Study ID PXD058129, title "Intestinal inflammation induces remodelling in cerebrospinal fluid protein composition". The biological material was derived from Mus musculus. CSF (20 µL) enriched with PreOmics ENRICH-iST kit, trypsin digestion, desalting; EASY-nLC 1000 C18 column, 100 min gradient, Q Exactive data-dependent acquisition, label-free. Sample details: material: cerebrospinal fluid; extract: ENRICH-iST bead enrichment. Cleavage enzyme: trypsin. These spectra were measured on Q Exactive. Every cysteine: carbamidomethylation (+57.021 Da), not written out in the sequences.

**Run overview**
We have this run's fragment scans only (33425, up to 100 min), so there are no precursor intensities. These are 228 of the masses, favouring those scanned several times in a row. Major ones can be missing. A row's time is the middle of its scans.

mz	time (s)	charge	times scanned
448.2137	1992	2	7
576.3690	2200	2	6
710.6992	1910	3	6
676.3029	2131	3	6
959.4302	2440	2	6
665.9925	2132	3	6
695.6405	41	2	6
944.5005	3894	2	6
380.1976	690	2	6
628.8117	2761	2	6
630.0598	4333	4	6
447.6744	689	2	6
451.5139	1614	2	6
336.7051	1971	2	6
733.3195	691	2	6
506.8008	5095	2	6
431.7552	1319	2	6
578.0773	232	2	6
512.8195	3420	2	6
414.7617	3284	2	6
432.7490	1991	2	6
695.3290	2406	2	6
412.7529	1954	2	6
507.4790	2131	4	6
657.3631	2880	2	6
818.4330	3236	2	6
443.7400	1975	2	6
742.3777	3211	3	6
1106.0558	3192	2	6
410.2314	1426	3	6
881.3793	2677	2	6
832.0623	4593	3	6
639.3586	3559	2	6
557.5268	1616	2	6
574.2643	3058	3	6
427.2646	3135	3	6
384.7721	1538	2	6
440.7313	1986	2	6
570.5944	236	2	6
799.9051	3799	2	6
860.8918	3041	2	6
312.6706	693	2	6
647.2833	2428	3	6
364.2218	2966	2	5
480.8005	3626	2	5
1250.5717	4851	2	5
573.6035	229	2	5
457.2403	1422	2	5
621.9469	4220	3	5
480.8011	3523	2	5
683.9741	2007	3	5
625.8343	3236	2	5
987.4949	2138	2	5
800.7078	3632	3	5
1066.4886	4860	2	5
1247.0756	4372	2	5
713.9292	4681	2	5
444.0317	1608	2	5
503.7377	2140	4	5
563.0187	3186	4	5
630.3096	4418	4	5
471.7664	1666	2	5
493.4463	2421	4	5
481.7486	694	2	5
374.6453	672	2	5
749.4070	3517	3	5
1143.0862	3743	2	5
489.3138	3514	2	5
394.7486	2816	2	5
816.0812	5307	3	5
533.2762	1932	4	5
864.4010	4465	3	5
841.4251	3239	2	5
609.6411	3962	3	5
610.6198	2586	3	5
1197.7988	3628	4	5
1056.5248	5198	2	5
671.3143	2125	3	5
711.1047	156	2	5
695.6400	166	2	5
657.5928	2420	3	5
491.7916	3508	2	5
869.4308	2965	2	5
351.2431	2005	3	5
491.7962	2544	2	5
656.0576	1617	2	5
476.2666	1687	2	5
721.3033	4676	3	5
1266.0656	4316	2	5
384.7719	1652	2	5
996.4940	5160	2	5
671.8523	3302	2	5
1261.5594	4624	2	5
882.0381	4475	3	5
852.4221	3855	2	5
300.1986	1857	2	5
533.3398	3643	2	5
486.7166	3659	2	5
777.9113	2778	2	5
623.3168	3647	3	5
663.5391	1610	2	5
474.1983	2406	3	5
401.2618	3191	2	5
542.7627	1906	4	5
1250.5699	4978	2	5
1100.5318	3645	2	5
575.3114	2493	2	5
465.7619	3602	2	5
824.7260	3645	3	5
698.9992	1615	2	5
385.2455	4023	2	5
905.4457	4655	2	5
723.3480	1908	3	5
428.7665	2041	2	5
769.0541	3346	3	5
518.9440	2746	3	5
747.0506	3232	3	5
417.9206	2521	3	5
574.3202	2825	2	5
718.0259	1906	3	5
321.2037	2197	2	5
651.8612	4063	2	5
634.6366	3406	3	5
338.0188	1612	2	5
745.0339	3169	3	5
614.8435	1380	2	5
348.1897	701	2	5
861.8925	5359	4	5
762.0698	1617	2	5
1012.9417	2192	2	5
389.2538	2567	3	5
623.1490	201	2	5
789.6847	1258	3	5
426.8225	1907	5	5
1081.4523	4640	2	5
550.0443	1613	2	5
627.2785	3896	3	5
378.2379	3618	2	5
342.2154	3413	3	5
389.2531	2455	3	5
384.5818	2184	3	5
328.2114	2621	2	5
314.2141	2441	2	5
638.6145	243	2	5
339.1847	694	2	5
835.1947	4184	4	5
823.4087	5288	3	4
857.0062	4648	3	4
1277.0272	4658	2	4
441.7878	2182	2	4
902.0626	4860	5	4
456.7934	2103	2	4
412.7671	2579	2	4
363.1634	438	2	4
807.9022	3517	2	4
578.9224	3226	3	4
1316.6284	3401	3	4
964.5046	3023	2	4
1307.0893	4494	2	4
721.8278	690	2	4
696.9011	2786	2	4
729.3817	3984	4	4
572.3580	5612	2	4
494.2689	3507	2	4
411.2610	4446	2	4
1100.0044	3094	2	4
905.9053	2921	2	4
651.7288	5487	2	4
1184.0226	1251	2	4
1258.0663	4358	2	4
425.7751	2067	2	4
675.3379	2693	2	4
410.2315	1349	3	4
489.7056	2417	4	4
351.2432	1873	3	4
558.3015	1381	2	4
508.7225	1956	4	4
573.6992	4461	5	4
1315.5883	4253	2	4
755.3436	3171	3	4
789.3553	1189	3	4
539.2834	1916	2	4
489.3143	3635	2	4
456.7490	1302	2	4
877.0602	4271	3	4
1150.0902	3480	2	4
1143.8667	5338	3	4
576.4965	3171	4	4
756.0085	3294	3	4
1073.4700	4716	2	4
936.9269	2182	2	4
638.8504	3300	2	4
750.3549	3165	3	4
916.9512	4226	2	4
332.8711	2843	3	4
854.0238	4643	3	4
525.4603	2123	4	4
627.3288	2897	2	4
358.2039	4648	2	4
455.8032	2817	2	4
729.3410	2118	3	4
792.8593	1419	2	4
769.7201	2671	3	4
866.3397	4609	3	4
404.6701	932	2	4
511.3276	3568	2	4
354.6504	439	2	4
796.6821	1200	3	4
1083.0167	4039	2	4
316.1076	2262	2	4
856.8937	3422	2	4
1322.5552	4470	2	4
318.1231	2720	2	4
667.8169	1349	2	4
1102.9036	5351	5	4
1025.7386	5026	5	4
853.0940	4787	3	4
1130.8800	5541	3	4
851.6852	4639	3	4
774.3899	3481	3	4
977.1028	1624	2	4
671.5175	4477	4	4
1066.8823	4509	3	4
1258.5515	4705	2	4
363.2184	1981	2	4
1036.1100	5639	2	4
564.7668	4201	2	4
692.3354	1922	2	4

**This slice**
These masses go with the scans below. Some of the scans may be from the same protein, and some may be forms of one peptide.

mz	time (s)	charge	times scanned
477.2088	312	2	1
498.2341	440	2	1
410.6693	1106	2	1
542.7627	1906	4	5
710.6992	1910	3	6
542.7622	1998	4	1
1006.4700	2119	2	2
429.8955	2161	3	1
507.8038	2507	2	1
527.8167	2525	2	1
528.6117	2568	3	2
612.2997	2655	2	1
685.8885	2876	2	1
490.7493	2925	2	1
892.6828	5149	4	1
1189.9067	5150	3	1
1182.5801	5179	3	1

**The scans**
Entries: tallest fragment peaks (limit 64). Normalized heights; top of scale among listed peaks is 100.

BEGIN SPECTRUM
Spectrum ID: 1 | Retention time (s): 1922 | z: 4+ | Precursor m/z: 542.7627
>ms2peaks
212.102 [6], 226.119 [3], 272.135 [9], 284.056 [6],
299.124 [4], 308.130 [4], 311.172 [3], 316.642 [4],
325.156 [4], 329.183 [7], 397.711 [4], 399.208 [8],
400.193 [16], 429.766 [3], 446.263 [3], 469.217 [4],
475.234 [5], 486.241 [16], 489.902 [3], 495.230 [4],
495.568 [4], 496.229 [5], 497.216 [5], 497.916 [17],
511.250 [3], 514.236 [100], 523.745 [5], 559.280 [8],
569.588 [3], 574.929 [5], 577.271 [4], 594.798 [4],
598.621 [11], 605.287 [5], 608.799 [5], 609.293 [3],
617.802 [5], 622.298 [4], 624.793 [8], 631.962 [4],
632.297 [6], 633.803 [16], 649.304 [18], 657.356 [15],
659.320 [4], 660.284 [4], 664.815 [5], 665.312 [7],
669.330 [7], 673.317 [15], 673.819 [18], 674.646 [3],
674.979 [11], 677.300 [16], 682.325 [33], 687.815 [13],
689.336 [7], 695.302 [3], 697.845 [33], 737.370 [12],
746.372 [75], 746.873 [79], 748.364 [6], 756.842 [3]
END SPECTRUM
Candidate sequences: unknown

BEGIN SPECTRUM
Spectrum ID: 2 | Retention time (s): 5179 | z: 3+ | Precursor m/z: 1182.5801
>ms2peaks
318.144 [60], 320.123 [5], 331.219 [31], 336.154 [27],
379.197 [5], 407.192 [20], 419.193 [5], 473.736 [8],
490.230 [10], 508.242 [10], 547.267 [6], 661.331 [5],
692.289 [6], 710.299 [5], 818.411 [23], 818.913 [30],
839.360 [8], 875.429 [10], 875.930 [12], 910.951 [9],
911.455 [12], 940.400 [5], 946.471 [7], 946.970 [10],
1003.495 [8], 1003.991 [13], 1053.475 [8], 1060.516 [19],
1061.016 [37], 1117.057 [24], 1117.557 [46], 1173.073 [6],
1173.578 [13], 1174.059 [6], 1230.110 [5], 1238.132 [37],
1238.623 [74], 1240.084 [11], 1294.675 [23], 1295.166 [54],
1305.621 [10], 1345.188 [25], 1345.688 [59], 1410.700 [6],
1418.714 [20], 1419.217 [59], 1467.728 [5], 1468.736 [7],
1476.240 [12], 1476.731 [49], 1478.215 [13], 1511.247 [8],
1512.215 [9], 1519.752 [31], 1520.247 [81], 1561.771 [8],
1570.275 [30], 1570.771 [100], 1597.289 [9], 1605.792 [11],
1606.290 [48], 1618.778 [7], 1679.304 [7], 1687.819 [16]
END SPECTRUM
Candidate sequences: {"ATYATSDFTLLELNNAANPAFNLFWAGWDRR": "very strong"}
Annotation: 1570.771 -> y27^2 isotope, 1520.247 -> y26^2 isotope, 318.144 -> b3-H2O, 1345.688 -> y23^2 isotope, 1419.217 -> y24^2 isotope, 1117.557 -> y19^2 isotope, 1238.132 -> y21^2, 1061.016 -> y18^2 isotope, 331.219 -> y2, 1519.752 -> y26^2, 1570.275 -> y27^2, 818.913 -> y13^2 isotope, 336.154 -> b3, 1345.188 -> y23^2, 1117.057 -> y19^2, 818.411 -> y13^2, 1294.675 -> y22^2, 407.192 -> b4, 1418.714 -> y24^2, 1060.516 -> y18^2, 1003.991 -> y17^2 isotope, 1173.578 -> y20-NH3^2 isotope, 875.930 -> y14^2 isotope, 1476.240 -> y25^2, 911.455 -> y15^2 isotope, 1605.792 -> y28^2, 490.230 -> b5-H2O, 875.429 -> y14^2, 508.242 -> b5, 910.951 -> y15^2, 1597.289 -> y28-NH3^2, 1561.771 -> y27-NH3^2, 1511.247 -> y26-NH3^2, 1053.475 -> b10-H2O, 1003.495 -> y17^2, 473.736 -> y7^2, 839.360 -> b8-H2O, 1618.778 -> y13-NH3, 946.471 -> y7, 1468.736 -> y11 isotope, 692.289 -> b7-H2O, 547.267 -> y8^2, 1173.073 -> y20-NH3^2, 379.197 -> a4, 710.299 -> b7, 940.400 -> b9-H2O, 1467.728 -> y11

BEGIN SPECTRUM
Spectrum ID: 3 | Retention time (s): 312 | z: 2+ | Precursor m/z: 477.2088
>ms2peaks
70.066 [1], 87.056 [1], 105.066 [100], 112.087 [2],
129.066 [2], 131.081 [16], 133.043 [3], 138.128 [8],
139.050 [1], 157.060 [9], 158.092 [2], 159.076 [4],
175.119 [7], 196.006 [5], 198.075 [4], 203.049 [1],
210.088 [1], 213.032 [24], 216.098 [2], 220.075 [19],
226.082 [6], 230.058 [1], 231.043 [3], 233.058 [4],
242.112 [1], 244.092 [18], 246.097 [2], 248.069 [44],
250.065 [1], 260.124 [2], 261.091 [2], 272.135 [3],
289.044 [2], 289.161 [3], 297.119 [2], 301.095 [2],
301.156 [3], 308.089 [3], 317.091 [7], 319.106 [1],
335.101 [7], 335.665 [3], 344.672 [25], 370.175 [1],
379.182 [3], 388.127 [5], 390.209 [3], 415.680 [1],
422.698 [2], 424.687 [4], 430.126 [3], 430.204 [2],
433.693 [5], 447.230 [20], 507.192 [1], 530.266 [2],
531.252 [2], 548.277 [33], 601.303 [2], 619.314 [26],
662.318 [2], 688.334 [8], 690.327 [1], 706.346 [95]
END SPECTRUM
Candidate sequences: {"SCSATGTNR": "very strong"}
Annotation: 706.346 -> y7, 248.069 -> b2, 548.277 -> y5, 619.314 -> y6, 344.672 -> y7-H2O^2, 447.230 -> y4, 220.075 -> a2, 131.081 -> int SA-CO, 688.334 -> y7-H2O, 317.091 -> b3-H2O, 175.119 -> y1, 335.101 -> b3, 433.693 -> y8^2, 388.127 -> b4-H2O, 424.687 -> y8-H2O^2, 159.076 -> int SA, 133.043 -> imm(C(cam)), 301.156 -> y6-H2O^2, 272.135 -> y2-NH3, 390.209 -> y3, 289.161 -> y2, 601.303 -> y6-H2O, 301.095 -> int CSA-H2O, 216.098 -> int TN, 260.124 -> int SAT, 112.087 -> imm(R-NH3), 530.266 -> y5-H2O, 430.204 -> y4-NH3, 158.092 -> y1-NH3, 531.252 -> y5-NH3, 230.058 -> b2-H2O, 242.112 -> int SAT-H2O, 319.106 -> int CSA, 87.056 -> imm(N)

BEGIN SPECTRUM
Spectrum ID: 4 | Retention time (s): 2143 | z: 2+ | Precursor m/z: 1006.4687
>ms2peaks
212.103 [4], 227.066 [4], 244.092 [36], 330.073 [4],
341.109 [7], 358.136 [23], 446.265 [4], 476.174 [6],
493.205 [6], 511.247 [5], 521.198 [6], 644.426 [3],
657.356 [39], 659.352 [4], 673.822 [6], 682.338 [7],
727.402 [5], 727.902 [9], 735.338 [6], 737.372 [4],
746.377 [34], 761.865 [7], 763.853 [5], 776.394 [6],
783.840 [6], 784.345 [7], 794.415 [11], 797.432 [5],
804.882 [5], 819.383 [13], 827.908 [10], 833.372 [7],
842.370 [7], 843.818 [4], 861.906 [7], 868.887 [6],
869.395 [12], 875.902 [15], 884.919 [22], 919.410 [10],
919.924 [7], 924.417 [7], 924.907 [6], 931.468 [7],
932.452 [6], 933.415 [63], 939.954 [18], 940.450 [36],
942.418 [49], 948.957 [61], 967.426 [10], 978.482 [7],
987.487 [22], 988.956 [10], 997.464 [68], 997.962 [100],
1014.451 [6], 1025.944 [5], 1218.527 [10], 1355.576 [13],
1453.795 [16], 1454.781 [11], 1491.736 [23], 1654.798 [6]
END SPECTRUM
Candidate sequences: no confident match

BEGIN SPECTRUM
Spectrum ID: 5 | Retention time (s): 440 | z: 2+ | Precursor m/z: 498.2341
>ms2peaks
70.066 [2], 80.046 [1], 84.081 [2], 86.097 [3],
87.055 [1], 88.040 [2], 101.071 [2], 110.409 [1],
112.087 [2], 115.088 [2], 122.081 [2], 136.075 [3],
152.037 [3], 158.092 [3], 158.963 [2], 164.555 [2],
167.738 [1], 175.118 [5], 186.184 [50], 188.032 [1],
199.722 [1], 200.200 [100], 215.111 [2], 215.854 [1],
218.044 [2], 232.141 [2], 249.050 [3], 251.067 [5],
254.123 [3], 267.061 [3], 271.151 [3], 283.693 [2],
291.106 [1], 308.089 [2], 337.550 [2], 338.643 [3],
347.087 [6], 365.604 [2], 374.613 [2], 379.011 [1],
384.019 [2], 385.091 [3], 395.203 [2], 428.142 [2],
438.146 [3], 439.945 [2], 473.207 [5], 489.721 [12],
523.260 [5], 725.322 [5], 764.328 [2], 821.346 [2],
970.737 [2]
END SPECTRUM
Candidate sequences: {"NRSDQYGR": "very strong"}
Annotation: 489.721 -> parent-NH3^2, 523.260 -> y4, 473.207 -> b4, 175.118 -> y1, 725.322 -> y6, 158.092 -> y1-NH3, 254.123 -> b2-NH3, 271.151 -> b2, 136.075 -> imm(Y), 821.346 -> b7, 395.203 -> y3, 112.087 -> imm(R-NH3), 215.111 -> y2-NH3, 764.328 -> b6, 232.141 -> y2, 101.071 -> imm(Q), 88.040 -> imm(D), 87.055 -> a1

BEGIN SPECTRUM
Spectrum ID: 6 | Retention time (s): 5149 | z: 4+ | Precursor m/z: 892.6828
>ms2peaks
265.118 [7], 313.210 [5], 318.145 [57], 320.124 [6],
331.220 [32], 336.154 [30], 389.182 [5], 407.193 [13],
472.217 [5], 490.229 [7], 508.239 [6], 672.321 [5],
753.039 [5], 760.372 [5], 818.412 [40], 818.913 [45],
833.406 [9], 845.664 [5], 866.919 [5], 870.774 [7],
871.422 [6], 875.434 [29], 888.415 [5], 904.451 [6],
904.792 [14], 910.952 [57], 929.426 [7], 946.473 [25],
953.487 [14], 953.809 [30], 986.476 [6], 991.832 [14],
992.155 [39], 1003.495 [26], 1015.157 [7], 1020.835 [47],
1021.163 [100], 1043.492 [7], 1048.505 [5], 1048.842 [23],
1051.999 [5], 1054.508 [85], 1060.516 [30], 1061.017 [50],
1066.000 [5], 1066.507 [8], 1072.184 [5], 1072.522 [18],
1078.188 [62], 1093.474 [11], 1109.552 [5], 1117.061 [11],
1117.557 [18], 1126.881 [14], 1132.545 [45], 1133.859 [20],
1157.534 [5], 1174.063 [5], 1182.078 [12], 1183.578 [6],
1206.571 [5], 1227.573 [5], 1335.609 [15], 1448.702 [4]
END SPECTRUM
Candidate sequences: no peptide assigned

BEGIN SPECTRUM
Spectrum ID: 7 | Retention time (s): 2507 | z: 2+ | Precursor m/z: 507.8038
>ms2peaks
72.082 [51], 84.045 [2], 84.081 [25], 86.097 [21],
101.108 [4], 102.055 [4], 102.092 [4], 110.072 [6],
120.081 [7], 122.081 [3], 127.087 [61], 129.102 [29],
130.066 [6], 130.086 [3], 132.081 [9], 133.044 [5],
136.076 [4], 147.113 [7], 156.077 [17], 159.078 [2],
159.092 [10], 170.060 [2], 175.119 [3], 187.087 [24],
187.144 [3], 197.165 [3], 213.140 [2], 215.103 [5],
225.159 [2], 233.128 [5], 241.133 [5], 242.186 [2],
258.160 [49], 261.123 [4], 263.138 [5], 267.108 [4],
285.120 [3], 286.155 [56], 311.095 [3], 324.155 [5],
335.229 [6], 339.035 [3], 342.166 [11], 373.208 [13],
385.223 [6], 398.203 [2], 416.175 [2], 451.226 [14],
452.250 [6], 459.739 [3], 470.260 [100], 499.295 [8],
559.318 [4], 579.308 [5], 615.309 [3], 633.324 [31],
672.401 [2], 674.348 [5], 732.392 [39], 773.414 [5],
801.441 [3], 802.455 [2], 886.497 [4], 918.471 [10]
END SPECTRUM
Candidate sequences: {"KLVLYLEH": "strong"}
Annotation: 72.082 -> imm(V), 84.081 -> imm(K-NH3), 86.097 -> imm(L/I), 156.077 -> y1, 499.295 -> parent-NH3^2, 110.072 -> imm(H), 674.348 -> y5, 773.414 -> y6, 136.076 -> imm(Y), 267.108 -> y2-H2O, 886.497 -> y7, 101.108 -> a1, 102.055 -> imm(E), 285.120 -> y2, 398.203 -> y3, 84.045 -> imm(E-H2O), 242.186 -> b2, 225.159 -> b2-NH3

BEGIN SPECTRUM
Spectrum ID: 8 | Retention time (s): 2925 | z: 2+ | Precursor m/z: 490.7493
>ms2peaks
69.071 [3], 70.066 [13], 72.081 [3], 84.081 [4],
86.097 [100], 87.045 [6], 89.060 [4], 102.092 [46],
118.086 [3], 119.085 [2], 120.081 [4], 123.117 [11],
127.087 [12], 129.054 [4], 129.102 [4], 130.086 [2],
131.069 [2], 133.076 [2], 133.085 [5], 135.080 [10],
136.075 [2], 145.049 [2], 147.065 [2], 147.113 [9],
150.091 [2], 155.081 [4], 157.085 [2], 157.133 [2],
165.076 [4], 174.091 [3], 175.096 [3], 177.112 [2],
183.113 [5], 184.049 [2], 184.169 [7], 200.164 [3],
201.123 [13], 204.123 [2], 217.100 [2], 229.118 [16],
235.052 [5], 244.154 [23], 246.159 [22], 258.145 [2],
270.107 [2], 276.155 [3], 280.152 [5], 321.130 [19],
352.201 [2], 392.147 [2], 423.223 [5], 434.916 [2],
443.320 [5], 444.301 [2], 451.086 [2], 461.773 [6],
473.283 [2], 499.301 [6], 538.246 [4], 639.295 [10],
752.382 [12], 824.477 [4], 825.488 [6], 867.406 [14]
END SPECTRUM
Candidate sequences: {"IDLTDFEK": "very strong"}
Annotation: 86.097 -> imm(L/I), 229.118 -> b2, 867.406 -> y7, 201.123 -> a2, 752.382 -> y6, 639.295 -> y5, 147.113 -> y1, 423.223 -> y3, 120.081 -> imm(F), 129.102 -> y1-H2O, 84.081 -> imm(K-NH3), 538.246 -> y4, 276.155 -> y2, 130.086 -> y1-NH3, 392.147 -> int DFE, 258.145 -> y2-H2O

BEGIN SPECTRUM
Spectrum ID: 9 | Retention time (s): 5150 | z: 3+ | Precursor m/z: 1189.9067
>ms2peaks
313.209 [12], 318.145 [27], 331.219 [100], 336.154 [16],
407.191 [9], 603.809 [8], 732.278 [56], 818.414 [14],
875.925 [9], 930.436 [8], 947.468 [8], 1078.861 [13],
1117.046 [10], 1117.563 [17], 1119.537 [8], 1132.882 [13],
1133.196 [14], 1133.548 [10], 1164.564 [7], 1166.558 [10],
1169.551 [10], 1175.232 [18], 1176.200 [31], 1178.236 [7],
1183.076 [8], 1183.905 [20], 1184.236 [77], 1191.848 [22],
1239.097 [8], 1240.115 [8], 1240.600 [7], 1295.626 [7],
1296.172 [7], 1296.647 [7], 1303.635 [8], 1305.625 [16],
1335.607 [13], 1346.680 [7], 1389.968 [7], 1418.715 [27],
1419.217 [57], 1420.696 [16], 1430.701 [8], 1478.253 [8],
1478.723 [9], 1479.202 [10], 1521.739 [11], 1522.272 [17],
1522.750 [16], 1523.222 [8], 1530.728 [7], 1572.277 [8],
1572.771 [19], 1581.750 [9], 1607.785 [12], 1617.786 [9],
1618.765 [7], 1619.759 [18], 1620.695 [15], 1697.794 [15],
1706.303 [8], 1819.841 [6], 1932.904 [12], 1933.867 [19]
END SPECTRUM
Candidate sequences: {"ATYATSDFTLLELNNAANPAFNLFWAGWDRR and a sodium ion in place of a proton (+21.982 Da), position not fixed by the fragments": "weak"}
Annotation: 331.219 -> y2, 1184.236 -> parent-NH3^3, 1419.217 -> y24^2 isotope, 732.278 -> b7, 318.145 -> b3-H2O, 1418.715 -> y24^2, 1183.905 -> parent-H2O^3, 1522.750 -> y12-NH3 isotope, 336.154 -> b3, 818.414 -> y13^2, 1335.607 -> b12, 1607.785 -> y28-H2O^2, 313.209 -> y2-H2O, 1932.904 -> b18, 1521.739 -> y12-NH3, 1117.046 -> y19^2, 1478.723 -> y25-NH3^2, 1617.786 -> y13-H2O, 407.191 -> b4, 1303.635 -> y10-NH3, 603.809 -> y9^2, 1530.728 -> y26^2

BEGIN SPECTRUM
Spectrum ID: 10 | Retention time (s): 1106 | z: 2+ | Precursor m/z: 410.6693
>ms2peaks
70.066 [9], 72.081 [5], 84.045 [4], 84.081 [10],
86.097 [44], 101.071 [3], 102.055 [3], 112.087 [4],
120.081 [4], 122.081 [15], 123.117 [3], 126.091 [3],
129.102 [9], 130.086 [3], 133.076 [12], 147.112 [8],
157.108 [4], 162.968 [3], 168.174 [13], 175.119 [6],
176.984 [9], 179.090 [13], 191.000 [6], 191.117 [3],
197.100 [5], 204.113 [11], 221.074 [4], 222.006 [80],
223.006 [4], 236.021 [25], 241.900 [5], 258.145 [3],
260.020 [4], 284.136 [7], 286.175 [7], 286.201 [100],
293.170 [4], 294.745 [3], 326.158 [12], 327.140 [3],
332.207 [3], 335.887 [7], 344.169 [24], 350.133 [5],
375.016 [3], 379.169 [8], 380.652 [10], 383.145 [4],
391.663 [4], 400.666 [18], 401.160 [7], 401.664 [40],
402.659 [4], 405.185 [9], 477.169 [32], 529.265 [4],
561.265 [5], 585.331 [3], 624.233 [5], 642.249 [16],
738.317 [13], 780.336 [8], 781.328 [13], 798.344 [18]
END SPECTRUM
Candidate sequences: no reliable match

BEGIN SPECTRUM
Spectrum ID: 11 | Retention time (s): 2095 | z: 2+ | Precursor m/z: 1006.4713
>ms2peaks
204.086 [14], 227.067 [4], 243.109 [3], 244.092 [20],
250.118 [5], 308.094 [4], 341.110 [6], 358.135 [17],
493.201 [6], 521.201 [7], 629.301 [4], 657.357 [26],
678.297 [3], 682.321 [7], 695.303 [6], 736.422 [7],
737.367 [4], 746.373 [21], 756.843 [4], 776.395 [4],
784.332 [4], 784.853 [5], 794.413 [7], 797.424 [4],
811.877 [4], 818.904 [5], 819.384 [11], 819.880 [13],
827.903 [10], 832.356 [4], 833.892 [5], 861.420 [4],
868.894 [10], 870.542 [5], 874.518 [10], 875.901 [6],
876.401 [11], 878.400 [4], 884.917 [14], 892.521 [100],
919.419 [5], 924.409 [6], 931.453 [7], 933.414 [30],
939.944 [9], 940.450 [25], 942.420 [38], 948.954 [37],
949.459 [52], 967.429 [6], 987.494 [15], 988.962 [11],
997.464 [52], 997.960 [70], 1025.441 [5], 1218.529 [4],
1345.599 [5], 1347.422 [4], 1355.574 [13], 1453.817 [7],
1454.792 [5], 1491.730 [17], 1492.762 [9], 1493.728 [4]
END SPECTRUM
Candidate sequences: no peptide assigned

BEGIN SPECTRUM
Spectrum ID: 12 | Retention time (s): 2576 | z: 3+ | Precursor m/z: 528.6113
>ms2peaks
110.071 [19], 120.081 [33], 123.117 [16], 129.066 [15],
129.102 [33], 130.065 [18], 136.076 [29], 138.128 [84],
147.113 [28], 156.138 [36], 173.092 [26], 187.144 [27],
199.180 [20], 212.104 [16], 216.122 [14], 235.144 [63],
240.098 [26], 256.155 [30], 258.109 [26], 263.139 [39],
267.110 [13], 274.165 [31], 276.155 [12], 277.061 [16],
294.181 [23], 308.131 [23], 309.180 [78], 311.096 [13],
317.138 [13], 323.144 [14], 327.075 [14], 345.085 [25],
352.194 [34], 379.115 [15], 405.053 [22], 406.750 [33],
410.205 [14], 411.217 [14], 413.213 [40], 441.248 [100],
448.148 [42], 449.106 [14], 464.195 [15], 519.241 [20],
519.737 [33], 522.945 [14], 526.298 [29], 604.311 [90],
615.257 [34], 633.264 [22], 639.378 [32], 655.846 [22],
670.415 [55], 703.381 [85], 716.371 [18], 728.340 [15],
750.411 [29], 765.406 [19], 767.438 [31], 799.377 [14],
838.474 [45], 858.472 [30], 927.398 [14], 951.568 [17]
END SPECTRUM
Candidate sequences: {"QQQTM[Oxidation]IAQLLHEK": "very strong"}
Annotation: 838.474 -> y7, 413.213 -> y3, 615.257 -> b5-H2O, 129.102 -> y1-H2O, 639.378 -> y5, 767.438 -> y6, 750.411 -> y6-NH3, 526.298 -> y4, 147.113 -> y1, 240.098 -> b2-NH3, 655.846 -> y11-NH3^2, 633.264 -> b5, 110.071 -> imm(H), 951.568 -> y8, 728.340 -> b6-H2O, 799.377 -> b7-H2O, 276.155 -> y2

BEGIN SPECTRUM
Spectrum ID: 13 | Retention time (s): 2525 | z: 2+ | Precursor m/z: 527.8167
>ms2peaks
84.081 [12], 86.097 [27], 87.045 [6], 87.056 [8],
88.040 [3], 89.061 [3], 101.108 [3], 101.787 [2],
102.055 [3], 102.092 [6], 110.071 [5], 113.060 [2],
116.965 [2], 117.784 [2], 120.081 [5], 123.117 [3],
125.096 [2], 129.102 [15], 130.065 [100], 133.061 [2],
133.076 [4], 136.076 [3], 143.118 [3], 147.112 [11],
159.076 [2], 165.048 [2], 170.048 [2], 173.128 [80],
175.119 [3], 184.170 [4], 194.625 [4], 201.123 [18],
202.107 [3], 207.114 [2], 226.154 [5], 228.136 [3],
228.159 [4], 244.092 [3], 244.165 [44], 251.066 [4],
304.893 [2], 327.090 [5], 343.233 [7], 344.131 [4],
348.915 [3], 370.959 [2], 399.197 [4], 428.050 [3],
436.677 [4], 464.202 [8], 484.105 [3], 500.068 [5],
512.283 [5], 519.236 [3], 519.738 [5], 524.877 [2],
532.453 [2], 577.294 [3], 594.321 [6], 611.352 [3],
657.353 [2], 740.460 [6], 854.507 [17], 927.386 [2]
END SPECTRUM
Candidate sequences: {"SLNGNLLVPK": "very strong"}
Annotation: 173.128 -> a2, 244.165 -> y2, 86.097 -> imm(L/I), 201.123 -> b2, 854.507 -> y8, 129.102 -> y1-H2O, 84.081 -> imm(K-NH3), 147.112 -> y1, 87.056 -> imm(N), 343.233 -> y3, 740.460 -> y7, 226.154 -> y2-H2O, 399.197 -> int LNGN, 101.108 -> imm(K)

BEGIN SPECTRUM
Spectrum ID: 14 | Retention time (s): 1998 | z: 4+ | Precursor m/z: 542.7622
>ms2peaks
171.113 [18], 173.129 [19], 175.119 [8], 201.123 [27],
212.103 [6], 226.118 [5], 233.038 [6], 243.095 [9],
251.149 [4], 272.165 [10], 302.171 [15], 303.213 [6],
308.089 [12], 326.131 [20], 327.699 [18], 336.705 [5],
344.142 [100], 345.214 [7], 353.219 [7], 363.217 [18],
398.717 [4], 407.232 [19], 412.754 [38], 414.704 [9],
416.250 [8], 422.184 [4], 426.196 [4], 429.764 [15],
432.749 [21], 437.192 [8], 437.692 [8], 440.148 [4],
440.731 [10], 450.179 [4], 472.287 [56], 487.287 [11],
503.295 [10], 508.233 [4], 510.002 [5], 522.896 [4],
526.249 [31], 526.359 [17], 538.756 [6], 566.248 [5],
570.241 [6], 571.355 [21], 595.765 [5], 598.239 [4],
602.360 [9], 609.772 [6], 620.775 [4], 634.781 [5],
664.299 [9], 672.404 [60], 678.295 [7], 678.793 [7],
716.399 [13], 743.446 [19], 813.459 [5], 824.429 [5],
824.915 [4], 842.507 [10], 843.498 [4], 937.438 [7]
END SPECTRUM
Candidate sequences: {"DQNYPGAIAIHHPNVAEKR, carrying a calcium ion in place of two protons (+37.947 Da) at an undetermined site": "weak"}
Annotation: 407.232 -> y7^2, 716.399 -> y6, 503.295 -> y4, 602.360 -> y5, 175.119 -> y1, 678.295 -> b12^2, 678.793 -> b12^2 isotope, 609.772 -> b11^2, 303.213 -> y2, 813.459 -> y7, 522.896 -> b14^3, 398.717 -> y7-NH3^2

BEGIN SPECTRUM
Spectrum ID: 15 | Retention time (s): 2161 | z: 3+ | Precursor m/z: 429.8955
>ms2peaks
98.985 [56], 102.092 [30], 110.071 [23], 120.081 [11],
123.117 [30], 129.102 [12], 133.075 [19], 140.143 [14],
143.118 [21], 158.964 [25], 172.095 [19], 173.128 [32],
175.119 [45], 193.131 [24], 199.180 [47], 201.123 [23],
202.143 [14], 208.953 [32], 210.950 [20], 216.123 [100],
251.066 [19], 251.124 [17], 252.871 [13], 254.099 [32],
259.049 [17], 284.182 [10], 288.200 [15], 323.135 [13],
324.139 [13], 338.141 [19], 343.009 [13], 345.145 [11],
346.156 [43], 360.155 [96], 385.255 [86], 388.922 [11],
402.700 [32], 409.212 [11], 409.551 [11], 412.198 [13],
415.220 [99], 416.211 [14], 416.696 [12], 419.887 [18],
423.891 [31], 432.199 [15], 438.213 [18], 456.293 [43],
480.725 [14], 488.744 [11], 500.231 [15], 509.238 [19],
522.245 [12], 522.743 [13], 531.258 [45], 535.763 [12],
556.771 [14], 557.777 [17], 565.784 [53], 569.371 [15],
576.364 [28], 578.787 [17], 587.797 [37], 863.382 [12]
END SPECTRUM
Candidate sequences: unidentified

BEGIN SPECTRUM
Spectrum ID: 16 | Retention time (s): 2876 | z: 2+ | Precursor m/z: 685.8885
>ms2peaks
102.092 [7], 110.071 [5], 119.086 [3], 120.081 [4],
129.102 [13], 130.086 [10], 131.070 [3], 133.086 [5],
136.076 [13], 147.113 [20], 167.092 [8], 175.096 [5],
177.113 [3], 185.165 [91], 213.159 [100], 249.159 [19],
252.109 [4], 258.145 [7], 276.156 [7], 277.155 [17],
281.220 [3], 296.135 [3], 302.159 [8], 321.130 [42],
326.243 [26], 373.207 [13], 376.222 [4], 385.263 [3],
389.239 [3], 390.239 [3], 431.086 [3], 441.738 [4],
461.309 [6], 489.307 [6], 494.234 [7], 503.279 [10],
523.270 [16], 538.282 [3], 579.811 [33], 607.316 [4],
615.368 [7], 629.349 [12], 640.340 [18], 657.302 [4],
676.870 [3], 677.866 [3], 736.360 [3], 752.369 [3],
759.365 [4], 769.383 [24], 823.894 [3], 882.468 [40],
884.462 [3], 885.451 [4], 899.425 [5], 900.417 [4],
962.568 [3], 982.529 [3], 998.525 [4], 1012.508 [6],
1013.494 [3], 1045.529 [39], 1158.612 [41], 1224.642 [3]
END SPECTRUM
Candidate sequences: {"LVLYLEHNLEK": "very strong"}
Annotation: 213.159 -> b2, 185.165 -> a2, 1158.612 -> y9, 882.468 -> y7, 1045.529 -> y8, 579.811 -> y9^2, 326.243 -> b3, 769.383 -> y6, 147.113 -> y1, 249.159 -> int LY-CO, 640.340 -> y5, 277.155 -> int LY, 523.270 -> y8^2, 136.076 -> imm(Y), 129.102 -> y1-H2O, 629.349 -> y10^2, 130.086 -> y1-NH3, 503.279 -> y4, 494.234 -> int LEHN, 258.145 -> y2-H2O, 276.156 -> y2, 489.307 -> b4, 461.309 -> a4, 110.071 -> imm(H), 252.109 -> int HN, 441.738 -> y7^2, 376.222 -> int VLY, 390.239 -> int LYL, 982.529 -> b8, 389.239 -> y3

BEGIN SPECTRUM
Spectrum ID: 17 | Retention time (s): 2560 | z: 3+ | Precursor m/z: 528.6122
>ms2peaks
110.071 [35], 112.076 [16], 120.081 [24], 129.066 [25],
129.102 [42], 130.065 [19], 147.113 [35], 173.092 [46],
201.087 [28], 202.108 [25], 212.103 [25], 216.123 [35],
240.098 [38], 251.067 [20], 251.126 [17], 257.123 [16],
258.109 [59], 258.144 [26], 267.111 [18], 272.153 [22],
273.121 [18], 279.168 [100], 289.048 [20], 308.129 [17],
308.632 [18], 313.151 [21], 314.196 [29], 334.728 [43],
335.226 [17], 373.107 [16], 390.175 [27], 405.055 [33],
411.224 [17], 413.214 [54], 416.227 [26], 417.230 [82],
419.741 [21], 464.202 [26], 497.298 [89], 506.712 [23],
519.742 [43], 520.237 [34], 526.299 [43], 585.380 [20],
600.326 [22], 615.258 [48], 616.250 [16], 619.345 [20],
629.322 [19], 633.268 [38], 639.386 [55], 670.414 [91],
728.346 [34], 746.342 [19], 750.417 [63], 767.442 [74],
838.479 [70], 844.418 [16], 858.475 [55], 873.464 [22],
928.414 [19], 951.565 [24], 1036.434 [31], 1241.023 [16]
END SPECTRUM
The same precursor as scan 12 and at about the same time. The peaks in common include that scan's b5, y1, y3, y4, y5, y6, y7 and y8.
Candidate sequences: {"QQQTM[Oxidation]IAQLLHEK": "very strong"}
Annotation: 767.442 -> y6, 838.479 -> y7, 750.417 -> y6-NH3, 639.386 -> y5, 413.214 -> y3, 615.258 -> b5-H2O, 526.299 -> y4, 129.102 -> y1-H2O, 633.268 -> b5, 240.098 -> b2-NH3, 147.113 -> y1, 110.071 -> imm(H), 728.346 -> b6-H2O, 258.144 -> y2-H2O, 951.565 -> y8, 600.326 -> y10^2, 419.741 -> y7^2, 928.414 -> b8-NH3, 746.342 -> b6, 411.224 -> y7-NH3^2, 257.123 -> b2

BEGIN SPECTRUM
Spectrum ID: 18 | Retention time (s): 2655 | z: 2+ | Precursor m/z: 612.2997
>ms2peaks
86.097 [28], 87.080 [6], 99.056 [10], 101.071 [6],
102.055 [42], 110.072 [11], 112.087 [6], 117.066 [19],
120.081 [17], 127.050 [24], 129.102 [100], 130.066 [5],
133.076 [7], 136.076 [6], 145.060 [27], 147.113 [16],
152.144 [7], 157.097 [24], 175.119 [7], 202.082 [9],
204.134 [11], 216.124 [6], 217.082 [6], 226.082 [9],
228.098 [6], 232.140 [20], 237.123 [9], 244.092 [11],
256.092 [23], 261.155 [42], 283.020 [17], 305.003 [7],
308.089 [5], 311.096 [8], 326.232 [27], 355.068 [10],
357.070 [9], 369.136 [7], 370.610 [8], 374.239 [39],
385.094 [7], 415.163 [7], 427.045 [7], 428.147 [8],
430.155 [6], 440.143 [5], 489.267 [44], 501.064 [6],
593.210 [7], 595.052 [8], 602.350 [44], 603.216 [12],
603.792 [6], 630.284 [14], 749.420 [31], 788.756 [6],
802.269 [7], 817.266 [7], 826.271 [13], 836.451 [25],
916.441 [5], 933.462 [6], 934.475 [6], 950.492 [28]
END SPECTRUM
Candidate sequences: {"GSENSFIDLGGK": "very strong"}
Annotation: 129.102 -> y1-H2O, 489.267 -> y5, 602.350 -> y6, 102.055 -> imm(E), 261.155 -> y3, 374.239 -> y4, 749.420 -> y7, 86.097 -> imm(L/I), 950.492 -> y9, 145.060 -> b2, 836.451 -> y8, 127.050 -> b2-H2O, 256.092 -> b3-H2O, 117.066 -> a2, 120.081 -> imm(F), 147.113 -> y1, 244.092 -> int EN, 204.134 -> y2, 226.082 -> int EN-H2O, 202.082 -> int NS, 217.082 -> int SE, 933.462 -> y9-NH3

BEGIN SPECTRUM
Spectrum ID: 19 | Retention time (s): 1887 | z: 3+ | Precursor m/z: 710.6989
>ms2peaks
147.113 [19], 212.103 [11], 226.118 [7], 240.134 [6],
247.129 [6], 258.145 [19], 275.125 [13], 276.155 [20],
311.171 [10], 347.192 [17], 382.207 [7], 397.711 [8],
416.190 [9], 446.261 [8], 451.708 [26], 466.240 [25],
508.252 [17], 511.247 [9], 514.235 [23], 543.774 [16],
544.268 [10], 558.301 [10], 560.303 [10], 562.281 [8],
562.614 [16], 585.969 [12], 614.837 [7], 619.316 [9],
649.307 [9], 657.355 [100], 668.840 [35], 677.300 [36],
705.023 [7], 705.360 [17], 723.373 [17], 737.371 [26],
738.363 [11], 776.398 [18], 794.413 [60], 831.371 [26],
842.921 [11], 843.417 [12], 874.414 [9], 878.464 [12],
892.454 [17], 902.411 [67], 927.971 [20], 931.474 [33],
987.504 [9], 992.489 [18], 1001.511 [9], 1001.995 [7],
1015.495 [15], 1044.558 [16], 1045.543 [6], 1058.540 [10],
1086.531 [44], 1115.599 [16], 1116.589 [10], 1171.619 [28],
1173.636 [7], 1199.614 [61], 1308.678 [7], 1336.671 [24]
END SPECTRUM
Candidate sequences: {"RDQNYPGAIAIHHPNVAEK": "very strong"}
Annotation: 657.355 -> y6, 902.411 -> b8, 1199.614 -> b11, 794.413 -> y7, 1086.531 -> b10, 677.300 -> b5, 668.840 -> b12^2, 931.474 -> y8, 1171.619 -> a11, 737.371 -> b13^2, 451.708 -> b8^2, 831.371 -> b7, 466.240 -> y8^2, 1336.671 -> b12, 514.235 -> b4, 927.971 -> b17^2, 276.155 -> y2, 258.145 -> y2-H2O, 147.113 -> y1, 776.398 -> y7-H2O, 992.489 -> b18^2, 347.192 -> y3, 508.252 -> b9^2, 892.454 -> b16^2, 543.774 -> b10^2, 1115.599 -> y10, 1044.558 -> y9, 1015.495 -> b9, 275.125 -> int HH, 843.417 -> b15^2 isotope, 212.103 -> int PN, 842.921 -> b15^2, 311.171 -> int PNV, 558.301 -> y10^2, 560.303 -> y5, 1058.540 -> a10, 416.190 -> b7^2, 987.504 -> a9, 511.247 -> int PNVAE, 649.307 -> a5, 874.414 -> a8, 397.711 -> y7^2, 446.261 -> y4, 226.118 -> int PGA, 1308.678 -> a12, 614.837 -> y11^2, 705.023 -> parent-NH3^3, 382.207 -> int PNVA, 247.129 -> int HH-CO

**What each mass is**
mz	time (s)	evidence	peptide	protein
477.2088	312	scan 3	SCSATGTNR	Protease 1 (P15636) of Achromobacter lyticus, a contaminant
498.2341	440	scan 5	NRSDQYGR	Protease 1 (P15636) of Achromobacter lyticus, a contaminant
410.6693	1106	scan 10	unassigned	-
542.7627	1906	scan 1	unassigned	-
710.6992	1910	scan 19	RDQNYPGAIAIHHPNVAEK	Protease 1 (P15636) of Achromobacter lyticus, a contaminant
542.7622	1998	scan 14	DQNYPGAIAIHHPNVAEKR + a calcium ion in place of two protons (+37.947 Da) (site open) (only a guess)	Protease 1 (P15636) of Achromobacter lyticus, a contaminant, if the peptide is right
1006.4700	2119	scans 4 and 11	unassigned	-
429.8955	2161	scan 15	unassigned	-
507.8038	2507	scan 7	KLVLYLEH	Psap
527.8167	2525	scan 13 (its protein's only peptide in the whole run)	SLNGNLLVPK	Pcsk1 (rests on one peptide)
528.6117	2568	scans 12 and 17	QQQTM[Oxidation]IAQLLHEK	Fgl1
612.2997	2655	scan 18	GSENSFIDLGGK	Fgl1
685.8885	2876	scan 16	LVLYLEHNLEK	Psap
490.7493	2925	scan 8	IDLTDFEK	Fgl1
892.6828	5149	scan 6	unassigned	-
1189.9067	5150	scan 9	ATYATSDFTLLELNNAANPAFNLFWAGWDRR, carrying a sodium ion in place of a proton (+21.982 Da) at an undetermined site (only a guess)	Protease 1 (P15636) of Achromobacter lyticus, a contaminant, if the peptide is right
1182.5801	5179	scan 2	ATYATSDFTLLELNNAANPAFNLFWAGWDRR	Protease 1 (P15636) of Achromobacter lyticus, a contaminant

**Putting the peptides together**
- Scans 2, 3, 5 and 19: 4 peptides of Protease 1 (P15636, Achromobacter lyticus), a common contaminant. These scans cover residues 312-360 and 420-434 of its 653 residues. Scans 9 and 14 may belong here too.
- Scans 7 and 16: 2 peptides of Prosaposin (Psap, Q61207). These scans cover residues 447-458 of its 557 residues.
- Scans 8, 12, 17 and 18: 3 peptides of Fibrinogen-like protein 1 (Fgl1, Q71KU9). These scans cover residues 48-60, 68-79 and 176-183 of its 314 residues.